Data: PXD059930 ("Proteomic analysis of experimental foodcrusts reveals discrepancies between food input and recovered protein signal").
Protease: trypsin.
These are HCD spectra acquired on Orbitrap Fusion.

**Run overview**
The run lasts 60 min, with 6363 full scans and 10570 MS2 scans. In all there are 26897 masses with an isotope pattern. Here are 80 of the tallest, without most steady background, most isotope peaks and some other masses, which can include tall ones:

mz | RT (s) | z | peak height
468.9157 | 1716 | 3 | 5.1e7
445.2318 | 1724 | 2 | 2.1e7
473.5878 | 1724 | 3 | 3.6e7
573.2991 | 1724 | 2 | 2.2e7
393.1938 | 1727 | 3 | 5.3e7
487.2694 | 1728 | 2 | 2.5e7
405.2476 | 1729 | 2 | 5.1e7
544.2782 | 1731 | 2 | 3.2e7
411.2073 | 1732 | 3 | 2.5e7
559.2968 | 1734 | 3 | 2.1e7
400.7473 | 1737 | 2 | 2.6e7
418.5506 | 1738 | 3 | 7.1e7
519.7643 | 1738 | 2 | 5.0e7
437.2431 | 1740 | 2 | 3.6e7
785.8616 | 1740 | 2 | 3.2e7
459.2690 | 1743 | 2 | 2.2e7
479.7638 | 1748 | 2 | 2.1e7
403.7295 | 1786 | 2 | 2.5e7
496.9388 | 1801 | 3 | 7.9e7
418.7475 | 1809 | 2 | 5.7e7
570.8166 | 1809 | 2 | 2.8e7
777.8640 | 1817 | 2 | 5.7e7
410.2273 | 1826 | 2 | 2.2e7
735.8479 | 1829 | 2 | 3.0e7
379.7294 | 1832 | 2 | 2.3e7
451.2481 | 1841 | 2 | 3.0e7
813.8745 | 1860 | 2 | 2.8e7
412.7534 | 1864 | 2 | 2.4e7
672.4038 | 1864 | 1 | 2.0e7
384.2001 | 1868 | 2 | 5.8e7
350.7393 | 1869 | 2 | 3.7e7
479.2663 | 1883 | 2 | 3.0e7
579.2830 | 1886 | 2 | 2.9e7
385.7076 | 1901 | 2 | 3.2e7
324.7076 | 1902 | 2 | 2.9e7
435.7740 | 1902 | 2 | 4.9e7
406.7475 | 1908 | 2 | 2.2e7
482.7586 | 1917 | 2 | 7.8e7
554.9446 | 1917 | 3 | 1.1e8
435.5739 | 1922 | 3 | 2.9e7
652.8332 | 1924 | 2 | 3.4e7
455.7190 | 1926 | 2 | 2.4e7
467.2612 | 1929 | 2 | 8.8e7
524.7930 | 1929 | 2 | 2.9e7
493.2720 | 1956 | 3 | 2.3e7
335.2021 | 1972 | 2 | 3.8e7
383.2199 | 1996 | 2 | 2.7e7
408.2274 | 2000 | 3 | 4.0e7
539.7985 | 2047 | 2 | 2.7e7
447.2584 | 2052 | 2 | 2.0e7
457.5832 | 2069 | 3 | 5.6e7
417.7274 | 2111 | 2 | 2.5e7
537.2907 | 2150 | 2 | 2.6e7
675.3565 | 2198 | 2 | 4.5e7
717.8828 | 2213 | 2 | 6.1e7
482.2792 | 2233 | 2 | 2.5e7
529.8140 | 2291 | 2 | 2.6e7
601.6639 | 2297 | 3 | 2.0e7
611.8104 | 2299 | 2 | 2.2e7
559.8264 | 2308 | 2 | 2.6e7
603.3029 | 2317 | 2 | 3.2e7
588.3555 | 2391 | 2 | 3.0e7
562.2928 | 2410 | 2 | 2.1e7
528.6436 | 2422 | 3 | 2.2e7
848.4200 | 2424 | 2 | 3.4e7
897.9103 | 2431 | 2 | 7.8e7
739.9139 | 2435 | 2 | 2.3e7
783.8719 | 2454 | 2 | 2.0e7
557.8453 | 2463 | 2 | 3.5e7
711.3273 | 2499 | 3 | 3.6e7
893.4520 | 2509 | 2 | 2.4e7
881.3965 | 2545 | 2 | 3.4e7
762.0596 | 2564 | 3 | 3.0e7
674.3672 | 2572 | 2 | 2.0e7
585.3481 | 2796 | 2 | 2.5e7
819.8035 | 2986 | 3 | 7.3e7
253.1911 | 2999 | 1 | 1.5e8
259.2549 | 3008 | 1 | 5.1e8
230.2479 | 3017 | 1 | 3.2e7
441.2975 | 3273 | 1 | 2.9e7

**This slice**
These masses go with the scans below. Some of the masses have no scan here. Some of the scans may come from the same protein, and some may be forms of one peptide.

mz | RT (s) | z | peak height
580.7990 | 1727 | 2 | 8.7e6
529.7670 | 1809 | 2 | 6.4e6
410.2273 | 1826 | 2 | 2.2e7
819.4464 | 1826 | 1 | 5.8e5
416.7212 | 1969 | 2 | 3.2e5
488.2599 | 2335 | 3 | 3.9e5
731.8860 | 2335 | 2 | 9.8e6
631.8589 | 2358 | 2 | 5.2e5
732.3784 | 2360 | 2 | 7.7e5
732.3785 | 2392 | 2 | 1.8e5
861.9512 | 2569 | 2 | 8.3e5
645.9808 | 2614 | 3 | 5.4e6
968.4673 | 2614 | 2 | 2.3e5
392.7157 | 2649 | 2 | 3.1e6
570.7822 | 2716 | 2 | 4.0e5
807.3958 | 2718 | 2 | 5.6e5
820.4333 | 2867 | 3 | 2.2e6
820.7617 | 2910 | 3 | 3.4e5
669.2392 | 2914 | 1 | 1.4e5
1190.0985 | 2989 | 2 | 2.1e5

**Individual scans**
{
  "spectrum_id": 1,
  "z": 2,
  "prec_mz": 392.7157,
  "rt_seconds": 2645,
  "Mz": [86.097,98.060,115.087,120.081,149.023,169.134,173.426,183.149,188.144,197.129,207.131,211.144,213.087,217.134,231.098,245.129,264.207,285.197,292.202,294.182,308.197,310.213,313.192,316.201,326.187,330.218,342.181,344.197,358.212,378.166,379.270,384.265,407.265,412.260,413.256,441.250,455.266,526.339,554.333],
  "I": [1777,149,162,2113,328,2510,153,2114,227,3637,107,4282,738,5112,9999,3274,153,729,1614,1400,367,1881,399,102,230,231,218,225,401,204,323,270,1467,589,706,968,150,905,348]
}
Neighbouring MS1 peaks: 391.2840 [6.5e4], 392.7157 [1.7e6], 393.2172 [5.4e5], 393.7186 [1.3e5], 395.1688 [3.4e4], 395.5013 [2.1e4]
Fragment annotation: imm L/I 86.097, imm F 120.081, PV-CO internal 169.134, a2 183.149, PV internal 197.129, b2 211.144, y2-H2O 213.087, PF-CO internal 217.134, y2 231.098, PF internal 245.129, b3-H2O 292.202, PVP internal 294.182, b3 310.213, PFP internal 342.181, VPF internal 344.197, y3 378.166, a4 379.270, b4 407.265, PVPF internal 441.250, a5 526.339, b5 554.333
Proposed peptides:
- IPVPFPD: more likely than not, 80%
Protein: Uncharacterized protein (BVRB_008230, A0A0J8B2U8), if the peptide is right

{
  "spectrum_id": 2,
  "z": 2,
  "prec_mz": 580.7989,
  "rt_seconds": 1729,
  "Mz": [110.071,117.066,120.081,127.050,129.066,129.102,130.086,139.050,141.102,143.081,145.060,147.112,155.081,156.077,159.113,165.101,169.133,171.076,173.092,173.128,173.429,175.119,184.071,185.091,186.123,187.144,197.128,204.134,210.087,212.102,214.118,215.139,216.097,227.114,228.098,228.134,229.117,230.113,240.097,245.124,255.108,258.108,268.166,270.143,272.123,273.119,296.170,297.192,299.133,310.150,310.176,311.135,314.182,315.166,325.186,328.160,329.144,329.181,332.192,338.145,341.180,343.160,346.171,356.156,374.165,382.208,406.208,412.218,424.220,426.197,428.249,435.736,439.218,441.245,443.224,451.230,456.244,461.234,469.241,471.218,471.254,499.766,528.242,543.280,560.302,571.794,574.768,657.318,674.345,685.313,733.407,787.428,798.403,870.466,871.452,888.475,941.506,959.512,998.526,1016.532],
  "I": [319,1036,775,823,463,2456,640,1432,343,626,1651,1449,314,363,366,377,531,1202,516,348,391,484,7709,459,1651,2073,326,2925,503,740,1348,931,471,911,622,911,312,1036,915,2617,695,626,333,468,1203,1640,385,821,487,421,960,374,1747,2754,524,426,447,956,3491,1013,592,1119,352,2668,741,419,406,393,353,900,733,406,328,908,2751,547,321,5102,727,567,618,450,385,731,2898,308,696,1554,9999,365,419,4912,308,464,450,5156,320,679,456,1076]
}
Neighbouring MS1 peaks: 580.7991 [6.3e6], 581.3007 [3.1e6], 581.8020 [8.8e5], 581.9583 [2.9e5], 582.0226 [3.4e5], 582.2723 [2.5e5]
Fragment annotation: a2 117.066, b2-H2O 127.050, GA internal 129.066, y1-H2O 129.102, y1-NH3 130.086, b2 145.060, y1 147.112, AT-H2O internal 155.081, AT internal 173.092, b3-H2O 184.071, y2-H2O 186.123, TI-CO internal 187.144, TI-H2O internal 197.128, y2 204.134, GAT-H2O internal 212.102, NV internal 214.118, TI internal 215.139, SGA internal 216.097, IN internal 228.134, VE internal 229.117, GAT internal 230.113, EQ-H2O internal 240.097, a4 245.124, b4-H2O 255.108, EQ internal 258.108, b4 273.119, y3-H2O 314.182, y3-NH3 315.166, TIN internal 329.181, y3 332.192, NVE internal 343.160, a5 346.171, b5-H2O 356.156, b5 374.165, TINV internal 428.249, y8-H2O 2+ 435.736, y4-H2O 443.224, INVE internal 456.244, y4 461.234, b6-H2O 469.241, NVEQ internal 471.218, y9-H2O 2+ 471.254, y10-H2O 2+ 499.766, y5-NH3 543.280, y5 560.302, precursor-H2O 2+ 571.794, y6-NH3 657.318, y6 674.345, y7 787.428, y8-H2O 870.466, y8-NH3 871.452, y8 888.475, y9-H2O 941.506, y9 959.512, y10-H2O 998.526, y10 1016.532
Proposed peptides:
- GSGATINVEQGK: almost certain, 99%
Protein: Uncharacterized protein (BVRB_008230, A0A0J8B2U8)

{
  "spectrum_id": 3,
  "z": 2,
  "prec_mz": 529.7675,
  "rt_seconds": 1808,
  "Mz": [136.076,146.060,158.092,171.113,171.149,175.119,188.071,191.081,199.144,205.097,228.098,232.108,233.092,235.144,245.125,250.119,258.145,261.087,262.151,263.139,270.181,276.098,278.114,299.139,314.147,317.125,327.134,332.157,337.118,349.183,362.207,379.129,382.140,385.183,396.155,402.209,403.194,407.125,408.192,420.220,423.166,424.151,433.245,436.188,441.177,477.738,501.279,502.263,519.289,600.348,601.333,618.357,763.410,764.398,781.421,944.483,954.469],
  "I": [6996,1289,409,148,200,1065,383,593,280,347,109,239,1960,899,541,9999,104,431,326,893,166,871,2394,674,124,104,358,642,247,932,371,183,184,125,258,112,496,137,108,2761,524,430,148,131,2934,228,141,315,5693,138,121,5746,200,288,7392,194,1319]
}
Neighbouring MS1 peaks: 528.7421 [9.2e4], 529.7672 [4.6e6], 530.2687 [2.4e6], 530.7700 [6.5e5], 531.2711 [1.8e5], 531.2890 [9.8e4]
Fragment annotation: imm Y 136.076, y1-NH3 158.092, VA internal 171.113, VV-CO internal 171.149, y1 175.119, VV internal 199.144, YV-CO internal 235.144, y2-NH3 245.125, a2 250.119, VAS internal 258.145, b2-NH3 261.087, y2 262.151, YV internal 263.139, VVA internal 270.181, b2 278.114, YY-CO internal 299.139, YY internal 327.134, y3-NH3 332.157, y3 349.183, YVV internal 362.207, y4-H2O 402.209, y4-NH3 403.194, y4 420.220, b3-H2O 423.166, b3-NH3 424.151, YVVA internal 433.245, b3 441.177, y5-H2O 501.279, y5-NH3 502.263, y5 519.289, y6-H2O 600.348, y6-NH3 601.333, y6 618.357, y7-H2O 763.410, y7-NH3 764.398, y7 781.421, y8 944.483
Proposed peptides:
- NYYVVASSR: almost certain, 99%
Protein: Uncharacterized protein (BVRB_008230, A0A0J8B2U8)

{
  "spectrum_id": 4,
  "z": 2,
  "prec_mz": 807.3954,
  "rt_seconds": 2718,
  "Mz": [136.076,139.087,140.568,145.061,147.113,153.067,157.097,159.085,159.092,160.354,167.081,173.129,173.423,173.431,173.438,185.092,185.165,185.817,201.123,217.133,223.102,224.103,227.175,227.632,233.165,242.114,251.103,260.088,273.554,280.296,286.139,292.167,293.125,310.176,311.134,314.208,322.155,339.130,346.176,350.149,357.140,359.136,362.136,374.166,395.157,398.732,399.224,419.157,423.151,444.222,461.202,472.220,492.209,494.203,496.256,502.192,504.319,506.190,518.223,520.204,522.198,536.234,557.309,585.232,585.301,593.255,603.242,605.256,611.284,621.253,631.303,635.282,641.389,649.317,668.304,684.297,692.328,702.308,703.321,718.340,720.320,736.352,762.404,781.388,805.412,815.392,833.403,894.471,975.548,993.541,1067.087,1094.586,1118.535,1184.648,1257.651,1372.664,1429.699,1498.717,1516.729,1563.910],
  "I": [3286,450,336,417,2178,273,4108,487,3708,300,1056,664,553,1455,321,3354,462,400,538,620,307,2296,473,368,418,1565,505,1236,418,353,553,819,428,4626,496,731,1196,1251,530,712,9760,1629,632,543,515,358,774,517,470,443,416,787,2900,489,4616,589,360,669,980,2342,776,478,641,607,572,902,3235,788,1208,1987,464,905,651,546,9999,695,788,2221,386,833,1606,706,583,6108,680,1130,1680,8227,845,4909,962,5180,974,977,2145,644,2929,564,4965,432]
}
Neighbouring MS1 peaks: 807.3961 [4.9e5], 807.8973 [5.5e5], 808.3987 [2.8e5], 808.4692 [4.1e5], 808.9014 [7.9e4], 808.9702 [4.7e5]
Fragment annotation: imm Y 136.076, SG internal 145.061, y1 147.113, a2 157.097, imm W 159.092, b2-H2O 167.081, TV-CO internal 173.129, b2 185.092, TV internal 201.123, b3-H2O 224.103, LI internal 227.175, b3 242.114, SGD internal 260.088, IGD internal 286.139, y2-H2O 292.167, y2 310.176, TVL internal 314.208, WY-CO internal 322.155, b4-H2O 339.130, WY internal 350.149, b4 357.140, GDW internal 359.136, LIGD internal 399.224, SGDY internal 423.151, IGDW internal 472.220, a5 492.209, y3 496.256, b5-H2O 502.192, b5 520.204, GDWY internal 522.198, a6 593.255, b6-H2O 603.242, y4 611.284, b6 621.253, y5 668.304, a7 692.328, b7-H2O 702.308, b7 720.320, y6 781.388, a8 805.412, b8-H2O 815.392, b8 833.403, y7 894.471, y8 993.541, y9 1094.586, b11 1118.535, y10 1257.651, y12 1429.699, y13-H2O 1498.717, y13 1516.729
Proposed peptides:
- PSGDYTVLIGDWYK: almost certain, 99%
Protein: Uncharacterized protein (BVRB_008230, A0A0J8B2U8)

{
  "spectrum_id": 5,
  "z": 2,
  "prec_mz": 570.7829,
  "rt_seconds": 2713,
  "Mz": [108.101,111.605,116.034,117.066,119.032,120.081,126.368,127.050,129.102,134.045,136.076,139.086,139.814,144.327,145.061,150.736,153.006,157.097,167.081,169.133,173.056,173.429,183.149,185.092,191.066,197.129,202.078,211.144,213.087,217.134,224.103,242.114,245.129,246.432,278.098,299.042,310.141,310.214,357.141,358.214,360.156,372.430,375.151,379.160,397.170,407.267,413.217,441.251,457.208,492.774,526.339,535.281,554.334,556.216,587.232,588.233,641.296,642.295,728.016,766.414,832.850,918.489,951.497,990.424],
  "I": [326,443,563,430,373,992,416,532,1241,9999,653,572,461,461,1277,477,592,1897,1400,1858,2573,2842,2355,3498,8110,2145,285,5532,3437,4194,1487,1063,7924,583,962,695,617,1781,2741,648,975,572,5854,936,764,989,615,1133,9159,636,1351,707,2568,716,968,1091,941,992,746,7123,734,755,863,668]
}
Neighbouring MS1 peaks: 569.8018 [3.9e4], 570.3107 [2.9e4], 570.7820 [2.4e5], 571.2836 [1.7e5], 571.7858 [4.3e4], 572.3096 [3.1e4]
Fragment annotation: y1-H2O 116.034, SG-CO internal 117.066, imm F 120.081, SG-H2O internal 127.050, y1 134.045, SG internal 145.061, PS-CO internal 157.097, PS-H2O internal 167.081, PV-CO internal 169.133, y2-H2O 173.056, a2 183.149, PS internal 185.092, y2 191.066, PV internal 197.129, b2 211.144, PD internal 213.087, PF-CO internal 217.134, PSG-H2O internal 224.103, PSG internal 242.114, PF internal 245.129, y3 278.098, PDP internal 310.141, b3 310.214, y4-H2O 357.141, FPD internal 360.156, y4 375.151, PDPS internal 397.170, b4 407.267, PVPF internal 441.251, PFPD internal 457.208, a5 526.339, b5 554.334, y6 587.232, PFPDPS internal 641.296, b7 766.414
Proposed peptides:
- IPVPFPDPSGD: almost certain, 99%
Protein: Uncharacterized protein (BVRB_008230, A0A0J8B2U8)

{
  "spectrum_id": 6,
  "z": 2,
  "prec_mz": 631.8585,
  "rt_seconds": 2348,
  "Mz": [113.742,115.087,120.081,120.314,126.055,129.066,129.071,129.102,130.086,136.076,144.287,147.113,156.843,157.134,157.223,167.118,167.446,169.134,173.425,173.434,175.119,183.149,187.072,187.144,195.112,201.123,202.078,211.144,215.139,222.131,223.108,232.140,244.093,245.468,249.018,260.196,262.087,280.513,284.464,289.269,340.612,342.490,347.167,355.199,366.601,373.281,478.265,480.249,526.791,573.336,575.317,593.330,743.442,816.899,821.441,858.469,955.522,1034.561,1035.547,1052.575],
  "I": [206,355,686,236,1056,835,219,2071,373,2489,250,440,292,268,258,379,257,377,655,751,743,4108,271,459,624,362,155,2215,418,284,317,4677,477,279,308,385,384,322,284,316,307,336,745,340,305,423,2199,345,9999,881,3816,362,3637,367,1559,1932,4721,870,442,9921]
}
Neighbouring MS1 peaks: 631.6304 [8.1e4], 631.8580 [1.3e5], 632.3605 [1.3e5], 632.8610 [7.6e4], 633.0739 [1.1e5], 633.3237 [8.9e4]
Fragment annotation: PP-CO internal 167.118, y1 175.119, a2 183.149, PP internal 195.112, b2 211.144, y2 232.140, y3 347.167, y9 2+ 478.265, PPDGI internal 480.249, y10 2+ 526.791, y5 573.336, y11 2+ 575.317, PPDGIL internal 593.330, y7 743.442, y8 858.469, y9 955.522, y10-H2O 1034.561, y10-NH3 1035.547, y10 1052.575
Proposed peptides:
- LPPPDGILIN(+0.98)GR: almost certain, 99%
Protein: Uncharacterized protein (BVRB_008230, A0A0J8B2U8)

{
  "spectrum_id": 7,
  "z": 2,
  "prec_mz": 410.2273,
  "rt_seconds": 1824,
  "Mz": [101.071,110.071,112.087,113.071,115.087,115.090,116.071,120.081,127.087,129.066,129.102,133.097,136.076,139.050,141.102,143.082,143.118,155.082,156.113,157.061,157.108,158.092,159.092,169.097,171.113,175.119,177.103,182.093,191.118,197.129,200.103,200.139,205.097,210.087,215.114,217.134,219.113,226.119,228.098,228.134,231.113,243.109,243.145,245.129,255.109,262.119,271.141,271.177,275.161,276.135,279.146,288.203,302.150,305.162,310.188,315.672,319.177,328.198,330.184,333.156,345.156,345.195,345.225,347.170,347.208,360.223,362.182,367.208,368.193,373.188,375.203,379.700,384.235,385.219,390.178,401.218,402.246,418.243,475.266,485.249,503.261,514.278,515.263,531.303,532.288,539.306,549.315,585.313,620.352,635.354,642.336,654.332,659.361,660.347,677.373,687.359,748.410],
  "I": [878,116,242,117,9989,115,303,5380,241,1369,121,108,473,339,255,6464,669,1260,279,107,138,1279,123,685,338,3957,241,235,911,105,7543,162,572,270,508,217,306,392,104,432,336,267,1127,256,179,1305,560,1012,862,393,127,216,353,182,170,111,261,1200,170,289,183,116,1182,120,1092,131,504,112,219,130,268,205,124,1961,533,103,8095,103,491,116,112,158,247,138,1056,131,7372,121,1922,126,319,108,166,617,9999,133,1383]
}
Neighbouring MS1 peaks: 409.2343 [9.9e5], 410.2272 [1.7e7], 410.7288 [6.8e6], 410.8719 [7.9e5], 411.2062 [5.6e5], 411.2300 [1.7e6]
Fragment annotation: AG-CO internal 101.071, imm R-NH3 112.087, a2 115.087, imm F 120.081, AG internal 129.066, b2 143.082, GI-CO internal 143.118, y1-H2O 157.108, y1-NH3 158.092, GI internal 171.113, y1 175.119, FG-CO internal 177.103, b3-H2O 182.093, AF-CO internal 191.118, b3 200.103, FG internal 205.097, AF internal 219.113, GGI internal 228.134, a4 243.145, FGG internal 262.119, b4 271.141, y2-NH3 271.177, y5 2+ 275.161, GAF internal 276.135, y2 288.203, y3-NH3 328.198, GAFG internal 333.156, y3 345.225, AGAF internal 347.170, FGGI internal 375.203, y4-H2O 384.235, y4-NH3 385.219, precursor-H2O 2+ 401.218, y4 402.246, y5-NH3 532.288, y5 549.315, y6 620.352, y7-NH3 660.347, y7 677.373, y8 748.410
Proposed peptides:
- AAGAFGGIR: almost certain, 99%
Protein: Uncharacterized protein (BVRB_008230, A0A0J8B2U8)

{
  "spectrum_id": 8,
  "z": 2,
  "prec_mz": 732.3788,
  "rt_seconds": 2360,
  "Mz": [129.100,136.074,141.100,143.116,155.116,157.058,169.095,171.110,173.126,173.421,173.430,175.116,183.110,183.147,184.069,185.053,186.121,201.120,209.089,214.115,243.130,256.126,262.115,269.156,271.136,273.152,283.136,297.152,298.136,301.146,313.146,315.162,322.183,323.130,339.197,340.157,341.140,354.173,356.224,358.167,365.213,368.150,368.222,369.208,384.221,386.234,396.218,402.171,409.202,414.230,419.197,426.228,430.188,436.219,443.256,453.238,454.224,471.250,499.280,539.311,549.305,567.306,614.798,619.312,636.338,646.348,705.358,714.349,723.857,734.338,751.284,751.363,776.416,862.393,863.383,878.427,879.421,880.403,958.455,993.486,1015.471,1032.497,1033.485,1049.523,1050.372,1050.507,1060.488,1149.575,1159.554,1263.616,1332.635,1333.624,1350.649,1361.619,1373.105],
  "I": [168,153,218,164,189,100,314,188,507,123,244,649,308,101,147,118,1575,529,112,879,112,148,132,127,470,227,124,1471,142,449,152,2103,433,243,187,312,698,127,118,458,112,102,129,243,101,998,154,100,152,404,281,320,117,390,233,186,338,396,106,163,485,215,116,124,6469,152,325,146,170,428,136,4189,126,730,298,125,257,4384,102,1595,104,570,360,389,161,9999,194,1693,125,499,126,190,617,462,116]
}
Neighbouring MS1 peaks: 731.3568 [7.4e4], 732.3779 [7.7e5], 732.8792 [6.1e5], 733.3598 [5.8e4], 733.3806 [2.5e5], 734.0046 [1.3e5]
Fragment annotation: GL-CO internal 143.116, GL internal 171.110, a2 173.126, y1 175.116, b2-H2O 183.110, NV-CO internal 186.121, b2 201.120, NV internal 214.115, LE internal 243.130, NF internal 262.115, NVG internal 271.136, SNV-H2O internal 283.136, b3-H2O 297.152, b3-NH3 298.136, SNV internal 301.146, b3 315.162, y2 322.183, SNVG internal 358.167, NVGL internal 384.221, a4 386.234, b4-H2O 396.218, b4 414.230, y3-NH3 419.197, N(+0.98)SLN internal 430.188, a5 443.256, b5-H2O 453.238, b5-NH3 454.224, b5 471.250, y4 549.305, b6-NH3 567.306, y5-NH3 619.312, y5 636.338, precursor-NH3 2+ 723.857, y6-NH3 734.338, y6 751.363, y7-H2O 862.393, y7-NH3 863.383, y7 880.403, y8 993.486, y9-H2O 1032.497, y9-NH3 1033.485, y9 1050.507, y10 1149.575, y11 1263.616, y12-H2O 1332.635, y12-NH3 1333.624, y12 1350.649
Proposed peptides:
- ISNVGLEN(+0.98)SLNFR: almost certain, 99%
Protein: Uncharacterized protein (BVRB_008230, A0A0J8B2U8)

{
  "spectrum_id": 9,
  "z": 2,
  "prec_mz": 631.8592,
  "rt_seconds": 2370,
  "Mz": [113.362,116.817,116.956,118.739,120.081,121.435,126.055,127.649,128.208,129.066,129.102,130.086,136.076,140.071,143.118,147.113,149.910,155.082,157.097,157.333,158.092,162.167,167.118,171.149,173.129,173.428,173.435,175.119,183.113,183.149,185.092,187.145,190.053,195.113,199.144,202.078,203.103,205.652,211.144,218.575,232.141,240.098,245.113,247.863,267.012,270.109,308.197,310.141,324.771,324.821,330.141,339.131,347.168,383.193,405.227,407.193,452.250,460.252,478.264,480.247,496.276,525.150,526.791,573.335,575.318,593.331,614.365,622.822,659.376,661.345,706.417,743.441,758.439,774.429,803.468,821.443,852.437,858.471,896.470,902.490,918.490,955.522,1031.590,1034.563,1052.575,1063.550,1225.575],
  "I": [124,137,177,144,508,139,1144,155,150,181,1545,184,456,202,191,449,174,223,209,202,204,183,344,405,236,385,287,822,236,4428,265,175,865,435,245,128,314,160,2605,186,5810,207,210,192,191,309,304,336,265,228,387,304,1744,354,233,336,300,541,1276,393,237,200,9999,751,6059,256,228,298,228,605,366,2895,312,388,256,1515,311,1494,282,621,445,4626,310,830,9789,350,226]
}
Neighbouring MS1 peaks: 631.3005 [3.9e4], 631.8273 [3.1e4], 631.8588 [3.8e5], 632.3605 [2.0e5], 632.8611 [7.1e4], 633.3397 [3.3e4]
The same precursor as scan 6 and at about the same time. Shared peaks include scan 6's y5, y7, y8, y9, y9 2+, y10, y10 2+ and y11 2+.
Fragment annotation: y1-NH3 158.092, PP-CO internal 167.118, y1 175.119, a2 183.149, PP internal 195.113, b2 211.144, y2 232.141, PDG internal 270.109, b3 308.197, PPD internal 310.141, y3-NH3 330.141, y3 347.168, PDGI internal 383.193, PPPD internal 407.193, y4 460.252, y9 2+ 478.264, PPDGI internal 480.247, PDGIL internal 496.276, y10 2+ 526.791, y5 573.335, y11 2+ 575.318, PPDGIL internal 593.331, y7 743.441, b8 803.468, y8 858.471, y9 955.522, y10-H2O 1034.563, y10 1052.575
Proposed peptides:
- LPPPDGILIN(+0.98)GR: almost certain, 99%
Protein: Uncharacterized protein (BVRB_008230, A0A0J8B2U8)

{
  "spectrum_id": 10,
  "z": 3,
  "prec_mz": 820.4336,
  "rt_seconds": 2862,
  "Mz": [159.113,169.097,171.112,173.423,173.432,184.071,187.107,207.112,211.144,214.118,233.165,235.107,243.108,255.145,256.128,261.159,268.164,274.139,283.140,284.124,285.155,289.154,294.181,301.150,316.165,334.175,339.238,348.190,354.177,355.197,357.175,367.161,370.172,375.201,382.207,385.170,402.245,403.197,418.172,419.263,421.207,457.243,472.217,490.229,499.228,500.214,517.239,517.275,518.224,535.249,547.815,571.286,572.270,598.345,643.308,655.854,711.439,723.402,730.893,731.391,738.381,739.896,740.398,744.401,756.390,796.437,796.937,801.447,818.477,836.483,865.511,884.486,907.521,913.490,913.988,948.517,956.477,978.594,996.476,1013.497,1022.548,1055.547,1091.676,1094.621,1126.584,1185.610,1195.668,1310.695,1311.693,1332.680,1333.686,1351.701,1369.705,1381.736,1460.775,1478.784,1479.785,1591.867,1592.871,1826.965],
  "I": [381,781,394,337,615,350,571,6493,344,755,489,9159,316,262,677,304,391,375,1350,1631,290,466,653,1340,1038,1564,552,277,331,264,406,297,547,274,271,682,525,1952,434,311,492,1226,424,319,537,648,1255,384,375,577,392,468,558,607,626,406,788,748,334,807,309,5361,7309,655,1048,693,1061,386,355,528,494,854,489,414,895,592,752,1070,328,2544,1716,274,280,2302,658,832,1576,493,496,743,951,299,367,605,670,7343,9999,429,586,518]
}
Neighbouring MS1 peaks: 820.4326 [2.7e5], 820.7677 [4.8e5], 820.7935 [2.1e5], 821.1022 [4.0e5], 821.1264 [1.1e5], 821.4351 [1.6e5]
Fragment annotation: SV-CO internal 159.113, PA internal 169.097, AV internal 171.112, SV internal 187.107, a2 207.112, IP internal 211.144, VN internal 214.118, FI-CO internal 233.165, b2 235.107, SVS-H2O internal 256.128, FI internal 261.159, SVS internal 274.139, VNS-H2O internal 283.140, PAD internal 284.124, AVN internal 285.155, y2 294.181, VNS internal 301.150, b3-H2O 316.165, b3 334.175, PLK internal 339.238, SFI internal 348.190, PADT internal 385.170, SVSF internal 421.207, y3 457.243, b5-H2O 517.239, b5-NH3 518.224, b5 535.249, y9 2+ 547.815, y4 572.270, y5 643.308, y11 2+ 655.854, y13-H2O 2+ 730.893, y6-H2O 738.381, y13 2+ 739.896, y13 2+ iso1 740.398, y6 756.390, y14 2+ 796.437, y14 2+ iso1 796.937, y7 884.486, y16 2+ 913.490, y16 2+ iso1 913.988, y9 1094.621, y10 1195.668, y11 1310.695, y11 iso1 1311.693, y12 1381.736, y13-H2O 1460.775, y13 1478.784, y13 iso1 1479.785, y14 1591.867, y14 iso1 1592.871
Proposed peptides:
- YAVNSVSFIPADTPLKLADYFK: almost certain, 98%
Protein: Uncharacterized protein (BVRB_008230, A0A0J8B2U8)
Probably mixed in: KLQDILPGIINQLGPDNLDNLR [z=3] - y3 402.245, y4 517.275, b6 711.439, y6 744.401, b8 865.511, y8 956.477, b9 978.594, y9 1013.497, b10 1091.676, y10 1126.584

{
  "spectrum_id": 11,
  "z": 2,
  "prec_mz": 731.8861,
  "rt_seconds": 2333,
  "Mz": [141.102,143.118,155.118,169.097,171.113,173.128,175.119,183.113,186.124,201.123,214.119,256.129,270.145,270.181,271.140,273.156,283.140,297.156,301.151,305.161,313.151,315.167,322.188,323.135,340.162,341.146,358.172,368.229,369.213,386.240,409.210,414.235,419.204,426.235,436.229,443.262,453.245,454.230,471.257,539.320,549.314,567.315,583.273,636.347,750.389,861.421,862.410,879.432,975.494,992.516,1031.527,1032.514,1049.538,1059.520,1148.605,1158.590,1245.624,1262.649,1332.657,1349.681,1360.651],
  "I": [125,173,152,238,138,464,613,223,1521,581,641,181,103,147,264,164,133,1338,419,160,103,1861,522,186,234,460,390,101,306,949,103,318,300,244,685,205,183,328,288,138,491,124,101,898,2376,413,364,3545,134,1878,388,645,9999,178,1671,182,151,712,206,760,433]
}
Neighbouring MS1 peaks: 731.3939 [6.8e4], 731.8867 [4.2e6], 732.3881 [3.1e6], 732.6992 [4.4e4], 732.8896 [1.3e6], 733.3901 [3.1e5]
Relative to scan 8, the neutral mass is about 0.99 Da lighter. The peaks in common include that scan's b2, b3, b4, b5, y1, y2, y4 and y5. Shifted by that mass: that scan's y6 to 750.389, y7 to 879.432, y8 to 992.516, y9 to 1049.538, y10 to 1148.605.
Fragment annotation: GL-CO internal 143.118, GL internal 171.113, a2 173.128, y1 175.119, b2-H2O 183.113, NV-CO internal 186.124, b2 201.123, NV internal 214.119, VGL internal 270.181, NVG internal 271.140, SNV-H2O internal 283.140, b3-H2O 297.156, SNV internal 301.151, y2-NH3 305.161, b3 315.167, y2 322.188, SNVG internal 358.172, a4 386.240, b4 414.235, y3-NH3 419.204, y3 436.229, a5 443.262, b5-H2O 453.245, b5-NH3 454.230, b5 471.257, y4 549.314, b6-NH3 567.315, y5 636.347, y6 750.389, y7-H2O 861.421, y7-NH3 862.410, y7 879.432, y8-NH3 975.494, y8 992.516, y9-H2O 1031.527, y9-NH3 1032.514, y9 1049.538, y10 1148.605, y11-NH3 1245.624, y11 1262.649, y12-NH3 1332.657, y12 1349.681
Proposed peptides:
- ISNVGLENSLNFR: almost certain, 99%
Protein: Uncharacterized protein (BVRB_008230, A0A0J8B2U8)

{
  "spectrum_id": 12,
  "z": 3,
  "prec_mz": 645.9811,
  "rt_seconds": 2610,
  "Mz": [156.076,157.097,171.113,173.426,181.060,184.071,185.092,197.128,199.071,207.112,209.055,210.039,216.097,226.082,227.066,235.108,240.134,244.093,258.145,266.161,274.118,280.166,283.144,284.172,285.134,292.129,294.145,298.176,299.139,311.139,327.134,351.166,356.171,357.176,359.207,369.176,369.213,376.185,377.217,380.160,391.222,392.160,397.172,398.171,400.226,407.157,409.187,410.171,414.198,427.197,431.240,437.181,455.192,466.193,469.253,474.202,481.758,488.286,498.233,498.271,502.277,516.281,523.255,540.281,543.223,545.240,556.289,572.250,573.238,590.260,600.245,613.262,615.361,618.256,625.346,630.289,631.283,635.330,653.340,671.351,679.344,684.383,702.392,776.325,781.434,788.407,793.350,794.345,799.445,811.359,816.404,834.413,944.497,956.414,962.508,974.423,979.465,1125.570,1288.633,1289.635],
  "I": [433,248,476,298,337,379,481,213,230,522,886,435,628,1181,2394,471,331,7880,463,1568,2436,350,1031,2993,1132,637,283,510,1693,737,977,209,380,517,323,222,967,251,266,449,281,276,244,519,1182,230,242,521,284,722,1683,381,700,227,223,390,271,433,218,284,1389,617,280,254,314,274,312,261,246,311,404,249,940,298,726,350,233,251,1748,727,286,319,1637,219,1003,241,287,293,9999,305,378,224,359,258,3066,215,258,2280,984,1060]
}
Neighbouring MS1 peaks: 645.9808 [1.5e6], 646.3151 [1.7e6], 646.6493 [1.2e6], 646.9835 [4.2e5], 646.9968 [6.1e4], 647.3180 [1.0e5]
Fragment annotation: PS-CO internal 157.097, IG internal 171.113, PS internal 185.092, SF-CO internal 207.112, a2 216.097, b2-H2O 226.082, b2-NH3 227.066, SF internal 235.108, IGS-H2O internal 240.134, b2 244.093, IGS internal 258.145, y2-H2O 266.161, GSF-H2O internal 274.118, PSL-H2O internal 280.166, FY-CO internal 283.144, y2 284.172, FH internal 285.134, GSF internal 292.129, PSL internal 298.176, YY-CO internal 299.139, FY internal 311.139, YY internal 327.134, AFH internal 356.171, b3 357.176, PSLA internal 369.213, SFY-H2O internal 380.160, y7-H2O 2+ 391.222, b4-NH3 397.172, SFY internal 398.171, y7 2+ 400.226, b4 414.198, y3 431.240, GSFY internal 455.192, LAFH internal 469.253, FYY internal 474.202, y8 2+ 481.758, y4 502.277, PSLAF internal 516.281, y5 615.361, b6-H2O 630.289, PSLAFH internal 653.340, y6-H2O 684.383, y6 702.392, y7-H2O 781.434, b7-H2O 793.350, y7 799.445, b7 811.359, y8-H2O 944.497, b8-H2O 956.414, y8 962.508, b8 974.423, y9 1125.570, y10 1288.633, y10 iso1 1289.635
Proposed peptides:
- DQIGSFYYYPSLAFHK: almost certain, 99%
Protein: Uncharacterized protein (BVRB_008230, A0A0J8B2U8)

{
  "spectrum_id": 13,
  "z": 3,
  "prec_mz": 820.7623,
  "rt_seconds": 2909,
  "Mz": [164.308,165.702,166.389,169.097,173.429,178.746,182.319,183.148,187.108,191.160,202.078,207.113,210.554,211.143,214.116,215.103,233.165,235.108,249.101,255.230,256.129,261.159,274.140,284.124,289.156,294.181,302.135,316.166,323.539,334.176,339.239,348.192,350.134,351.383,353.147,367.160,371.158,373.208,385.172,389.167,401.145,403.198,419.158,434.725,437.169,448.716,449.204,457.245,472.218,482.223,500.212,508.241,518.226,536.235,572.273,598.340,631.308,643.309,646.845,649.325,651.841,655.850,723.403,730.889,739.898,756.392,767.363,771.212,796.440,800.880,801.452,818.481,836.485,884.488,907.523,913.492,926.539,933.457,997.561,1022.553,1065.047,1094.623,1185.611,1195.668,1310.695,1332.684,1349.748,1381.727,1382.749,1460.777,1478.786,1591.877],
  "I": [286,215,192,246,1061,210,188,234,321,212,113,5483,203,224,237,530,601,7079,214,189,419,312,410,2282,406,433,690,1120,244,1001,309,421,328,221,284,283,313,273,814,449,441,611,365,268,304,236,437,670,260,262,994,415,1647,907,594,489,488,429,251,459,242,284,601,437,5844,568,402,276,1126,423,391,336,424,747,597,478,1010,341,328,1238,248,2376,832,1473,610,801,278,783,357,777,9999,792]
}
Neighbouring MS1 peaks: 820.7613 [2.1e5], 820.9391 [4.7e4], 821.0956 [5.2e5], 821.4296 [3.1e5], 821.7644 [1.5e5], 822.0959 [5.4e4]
Against scan 10, this peptide measures about 0.99 Da heavier. Recurring here: that scan's y11, y11 2+, y12, y13, y13 2+, y14, y14 2+ and y16 2+. Moved by the same mass: scan 10's b5 to 536.235.
Fragment annotation: PA internal 169.097, IP-CO internal 183.148, SV internal 187.108, a2 207.113, IP internal 211.143, VN(+0.98) internal 215.103, FI-CO internal 233.165, b2 235.108, SVS-H2O internal 256.129, FI internal 261.159, SVS internal 274.140, PAD internal 284.124, y2 294.181, VN(+0.98)S internal 302.135, b3-H2O 316.166, b3 334.176, PLK internal 339.239, SFI internal 348.192, ADY internal 350.134, PADT internal 385.172, N(+0.98)SVS internal 389.167, b4 449.204, y3 457.245, PADTP internal 482.223, a5 508.241, b5-H2O 518.226, b5 536.235, y4 572.273, y10 2+ 598.340, y5 643.309, y11-H2O 2+ 646.845, y11 2+ 655.850, y13-H2O 2+ 730.889, y13 2+ 739.898, y6 756.392, y14 2+ 796.440, y7 884.488, y16 2+ 913.492, y9 1094.623, y10 1195.668, y11 1310.695, y12 1381.727, y13-H2O 1460.777, y13 1478.786, y14 1591.877
Proposed peptides:
- YAVN(+0.98)SVSFIPADTPLKLADYFK: highly likely, 90%
Protein: Uncharacterized protein (BVRB_008230, A0A0J8B2U8)

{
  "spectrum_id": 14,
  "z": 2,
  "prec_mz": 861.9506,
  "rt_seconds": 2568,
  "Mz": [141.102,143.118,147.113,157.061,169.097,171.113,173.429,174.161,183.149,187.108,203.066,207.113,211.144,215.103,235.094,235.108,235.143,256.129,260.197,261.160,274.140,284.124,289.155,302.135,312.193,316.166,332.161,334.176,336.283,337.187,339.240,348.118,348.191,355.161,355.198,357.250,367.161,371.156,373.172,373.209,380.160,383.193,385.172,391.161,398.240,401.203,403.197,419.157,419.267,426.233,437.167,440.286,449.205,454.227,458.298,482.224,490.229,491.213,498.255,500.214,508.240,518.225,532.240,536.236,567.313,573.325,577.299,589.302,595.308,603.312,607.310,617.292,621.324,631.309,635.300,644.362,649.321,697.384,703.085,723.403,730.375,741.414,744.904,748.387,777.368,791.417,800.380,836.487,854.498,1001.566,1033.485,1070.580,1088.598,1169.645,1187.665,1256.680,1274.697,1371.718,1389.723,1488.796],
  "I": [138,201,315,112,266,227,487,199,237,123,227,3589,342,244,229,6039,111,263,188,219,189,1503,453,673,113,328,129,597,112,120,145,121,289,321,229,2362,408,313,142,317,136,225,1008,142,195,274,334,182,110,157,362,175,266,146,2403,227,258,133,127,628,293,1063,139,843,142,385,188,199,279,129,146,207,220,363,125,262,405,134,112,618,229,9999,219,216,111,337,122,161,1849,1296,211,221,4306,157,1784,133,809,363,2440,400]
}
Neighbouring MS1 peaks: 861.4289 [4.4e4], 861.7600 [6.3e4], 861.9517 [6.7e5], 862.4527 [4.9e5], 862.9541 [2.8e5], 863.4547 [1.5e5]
Against scan 13, the neutral mass is about 737.38 Da lighter. Recurring here: scan 13's b2, b3, b4 and b5. Shifted by that mass: that scan's y7 to 147.113 (y1 here), y9 to 357.250 (y3 here), y10 to 458.298 (y4 here), y11 to 573.325 (y5 here), y12 to 644.362 (y6 here).
Fragment annotation: PA-CO internal 141.102, AV-CO internal 143.118, y1 147.113, PA internal 169.097, AV internal 171.113, IP-CO internal 183.149, SV internal 187.108, N(+0.98)S internal 203.066, a2 207.113, IP internal 211.144, VN(+0.98) internal 215.103, b2 235.108, SVS-H2O internal 256.129, y2 260.197, FI internal 261.160, SVS internal 274.140, PAD internal 284.124, VN(+0.98)S internal 302.135, TPL internal 312.193, b3-H2O 316.166, b3 334.176, y3-H2O 339.240, SFI internal 348.191, y3 357.250, AVN(+0.98)S internal 373.172, PADT internal 385.172, VN(+0.98)SV internal 401.203, y4-H2O 440.286, b4 449.205, y4 458.298, PADTP internal 482.224, a5 508.240, b5-H2O 518.225, b5 536.236, y5 573.325, PADTPL internal 595.308, a6 607.310, b6-H2O 617.292, b6 635.300, y6 644.362, y7-H2O 723.403, y7 741.414, y14 2+ 744.904, y8-H2O 836.487, y8 854.498, y9 1001.566, y10-H2O 1070.580, y10 1088.598, y11 1187.665, y12-H2O 1256.680, y12 1274.697, y13-H2O 1371.718, y13 1389.723, y14 1488.796
Proposed peptides:
- YAVN(+0.98)SVSFIPADTPLK: almost certain, 99%
Protein: Uncharacterized protein (BVRB_008230, A0A0J8B2U8)

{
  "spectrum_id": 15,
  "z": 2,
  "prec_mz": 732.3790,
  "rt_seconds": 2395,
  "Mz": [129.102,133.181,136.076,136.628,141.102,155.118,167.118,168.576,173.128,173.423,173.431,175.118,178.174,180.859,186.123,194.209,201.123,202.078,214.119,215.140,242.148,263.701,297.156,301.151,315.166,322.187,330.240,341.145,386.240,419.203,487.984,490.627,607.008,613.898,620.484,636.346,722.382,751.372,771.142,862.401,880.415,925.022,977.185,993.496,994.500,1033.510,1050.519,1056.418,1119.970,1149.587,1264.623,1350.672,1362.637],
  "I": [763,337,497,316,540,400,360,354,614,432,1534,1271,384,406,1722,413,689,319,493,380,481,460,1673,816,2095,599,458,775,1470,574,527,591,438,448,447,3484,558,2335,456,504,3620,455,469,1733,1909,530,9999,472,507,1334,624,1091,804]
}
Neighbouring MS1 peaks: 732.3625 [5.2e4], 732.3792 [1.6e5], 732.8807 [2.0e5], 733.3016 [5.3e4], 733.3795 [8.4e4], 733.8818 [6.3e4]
The same precursor as scan 8. Shared peaks include that scan's y2, y5, y6, y7, y8, y9, y10 and y12.
Fragment annotation: a2 173.128, y1 175.118, NV-CO internal 186.123, b2 201.123, NV internal 214.119, b3-H2O 297.156, SNV internal 301.151, b3 315.166, y2 322.187, y3-NH3 419.203, y5 636.346, y6 751.372, y7-H2O 862.401, y7 880.415, y8 993.496, y8 iso1 994.500, y9 1050.519, y10 1149.587, y12 1350.672
Proposed peptides:
- ISNVGLEN(+0.98)SLNFR: almost certain, 99%
Protein: Uncharacterized protein (BVRB_008230, A0A0J8B2U8)

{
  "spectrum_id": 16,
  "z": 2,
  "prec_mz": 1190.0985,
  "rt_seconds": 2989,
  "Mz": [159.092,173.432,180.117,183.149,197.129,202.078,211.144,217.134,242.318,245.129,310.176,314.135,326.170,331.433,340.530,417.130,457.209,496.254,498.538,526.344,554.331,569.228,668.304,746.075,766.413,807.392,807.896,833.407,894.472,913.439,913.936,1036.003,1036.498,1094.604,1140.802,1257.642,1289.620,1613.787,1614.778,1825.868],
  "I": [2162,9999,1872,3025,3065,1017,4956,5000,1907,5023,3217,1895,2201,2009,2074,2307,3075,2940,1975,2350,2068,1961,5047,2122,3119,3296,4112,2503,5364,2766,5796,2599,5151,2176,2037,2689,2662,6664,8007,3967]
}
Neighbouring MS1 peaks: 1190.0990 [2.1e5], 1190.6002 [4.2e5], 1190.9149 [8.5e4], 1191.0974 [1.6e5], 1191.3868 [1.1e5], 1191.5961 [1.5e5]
Compared with scan 4, this peptide measures about 765.41 Da heavier. The peaks in common include that scan's y2, y3, y5, y7 and y10.
Fragment annotation: imm W 159.092, a2 183.149, b2 211.144, y2 310.176, PFPD internal 457.209, y3 496.254, b5 554.331, y5 668.304, b7 766.413, y14 2+ 807.392, y14 2+ iso1 807.896, y7 894.472, y16 2+ 913.439, y16 2+ iso1 913.936, y10 1257.642, y14 1613.787, y14 iso1 1614.778, y16 1825.868
Proposed peptides:
- IPVPFPDPSGDYTVLIGDWYK: highly likely, 90%
Protein: Uncharacterized protein (BVRB_008230, A0A0J8B2U8)

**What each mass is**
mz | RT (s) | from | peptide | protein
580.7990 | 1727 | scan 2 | GSGATINVEQGK | Uncharacterized protein (A0A0J8B2U8)
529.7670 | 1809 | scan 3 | NYYVVASSR | Uncharacterized protein (A0A0J8B2U8)
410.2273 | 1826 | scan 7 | AAGAFGGIR | Uncharacterized protein (A0A0J8B2U8)
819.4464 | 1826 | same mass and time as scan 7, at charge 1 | AAGAFGGIR | Uncharacterized protein (A0A0J8B2U8)
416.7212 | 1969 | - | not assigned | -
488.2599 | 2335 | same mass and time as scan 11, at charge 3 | ISNVGLENSLNFR | Uncharacterized protein (A0A0J8B2U8)
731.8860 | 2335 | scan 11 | ISNVGLENSLNFR | Uncharacterized protein (A0A0J8B2U8)
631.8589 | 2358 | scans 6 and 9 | LPPPDGILIN(+0.98)GR | Uncharacterized protein (A0A0J8B2U8)
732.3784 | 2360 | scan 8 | ISNVGLEN(+0.98)SLNFR | Uncharacterized protein (A0A0J8B2U8)
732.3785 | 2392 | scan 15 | ISNVGLEN(+0.98)SLNFR | Uncharacterized protein (A0A0J8B2U8)
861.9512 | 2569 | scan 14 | YAVN(+0.98)SVSFIPADTPLK | Uncharacterized protein (A0A0J8B2U8)
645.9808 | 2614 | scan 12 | DQIGSFYYYPSLAFHK | Uncharacterized protein (A0A0J8B2U8)
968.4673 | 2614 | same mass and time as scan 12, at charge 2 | DQIGSFYYYPSLAFHK | Uncharacterized protein (A0A0J8B2U8)
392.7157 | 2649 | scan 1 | IPVPFPD (uncertain) | Uncharacterized protein (A0A0J8B2U8), if the peptide is right
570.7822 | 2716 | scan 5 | IPVPFPDPSGD | Uncharacterized protein (A0A0J8B2U8)
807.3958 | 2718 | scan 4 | PSGDYTVLIGDWYK | Uncharacterized protein (A0A0J8B2U8)
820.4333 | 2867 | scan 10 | YAVNSVSFIPADTPLKLADYFK | Uncharacterized protein (A0A0J8B2U8)
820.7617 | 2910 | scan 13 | YAVN(+0.98)SVSFIPADTPLKLADYFK | Uncharacterized protein (A0A0J8B2U8)
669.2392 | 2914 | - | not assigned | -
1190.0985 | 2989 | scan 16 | IPVPFPDPSGDYTVLIGDWYK | Uncharacterized protein (A0A0J8B2U8)

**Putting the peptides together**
- Scans 2, 3, 4, 5, 6, 7, 8, 9, 10, 11, 12, 13, 14, 15 and 16: 11 peptides of Uncharacterized protein (BVRB_008230, A0A0J8B2U8). These scans cover residues 116-140, 147-167, 183-206, 212-224, 268-276 and 362-383 of its 539 residues. Scan 1 may belong here too.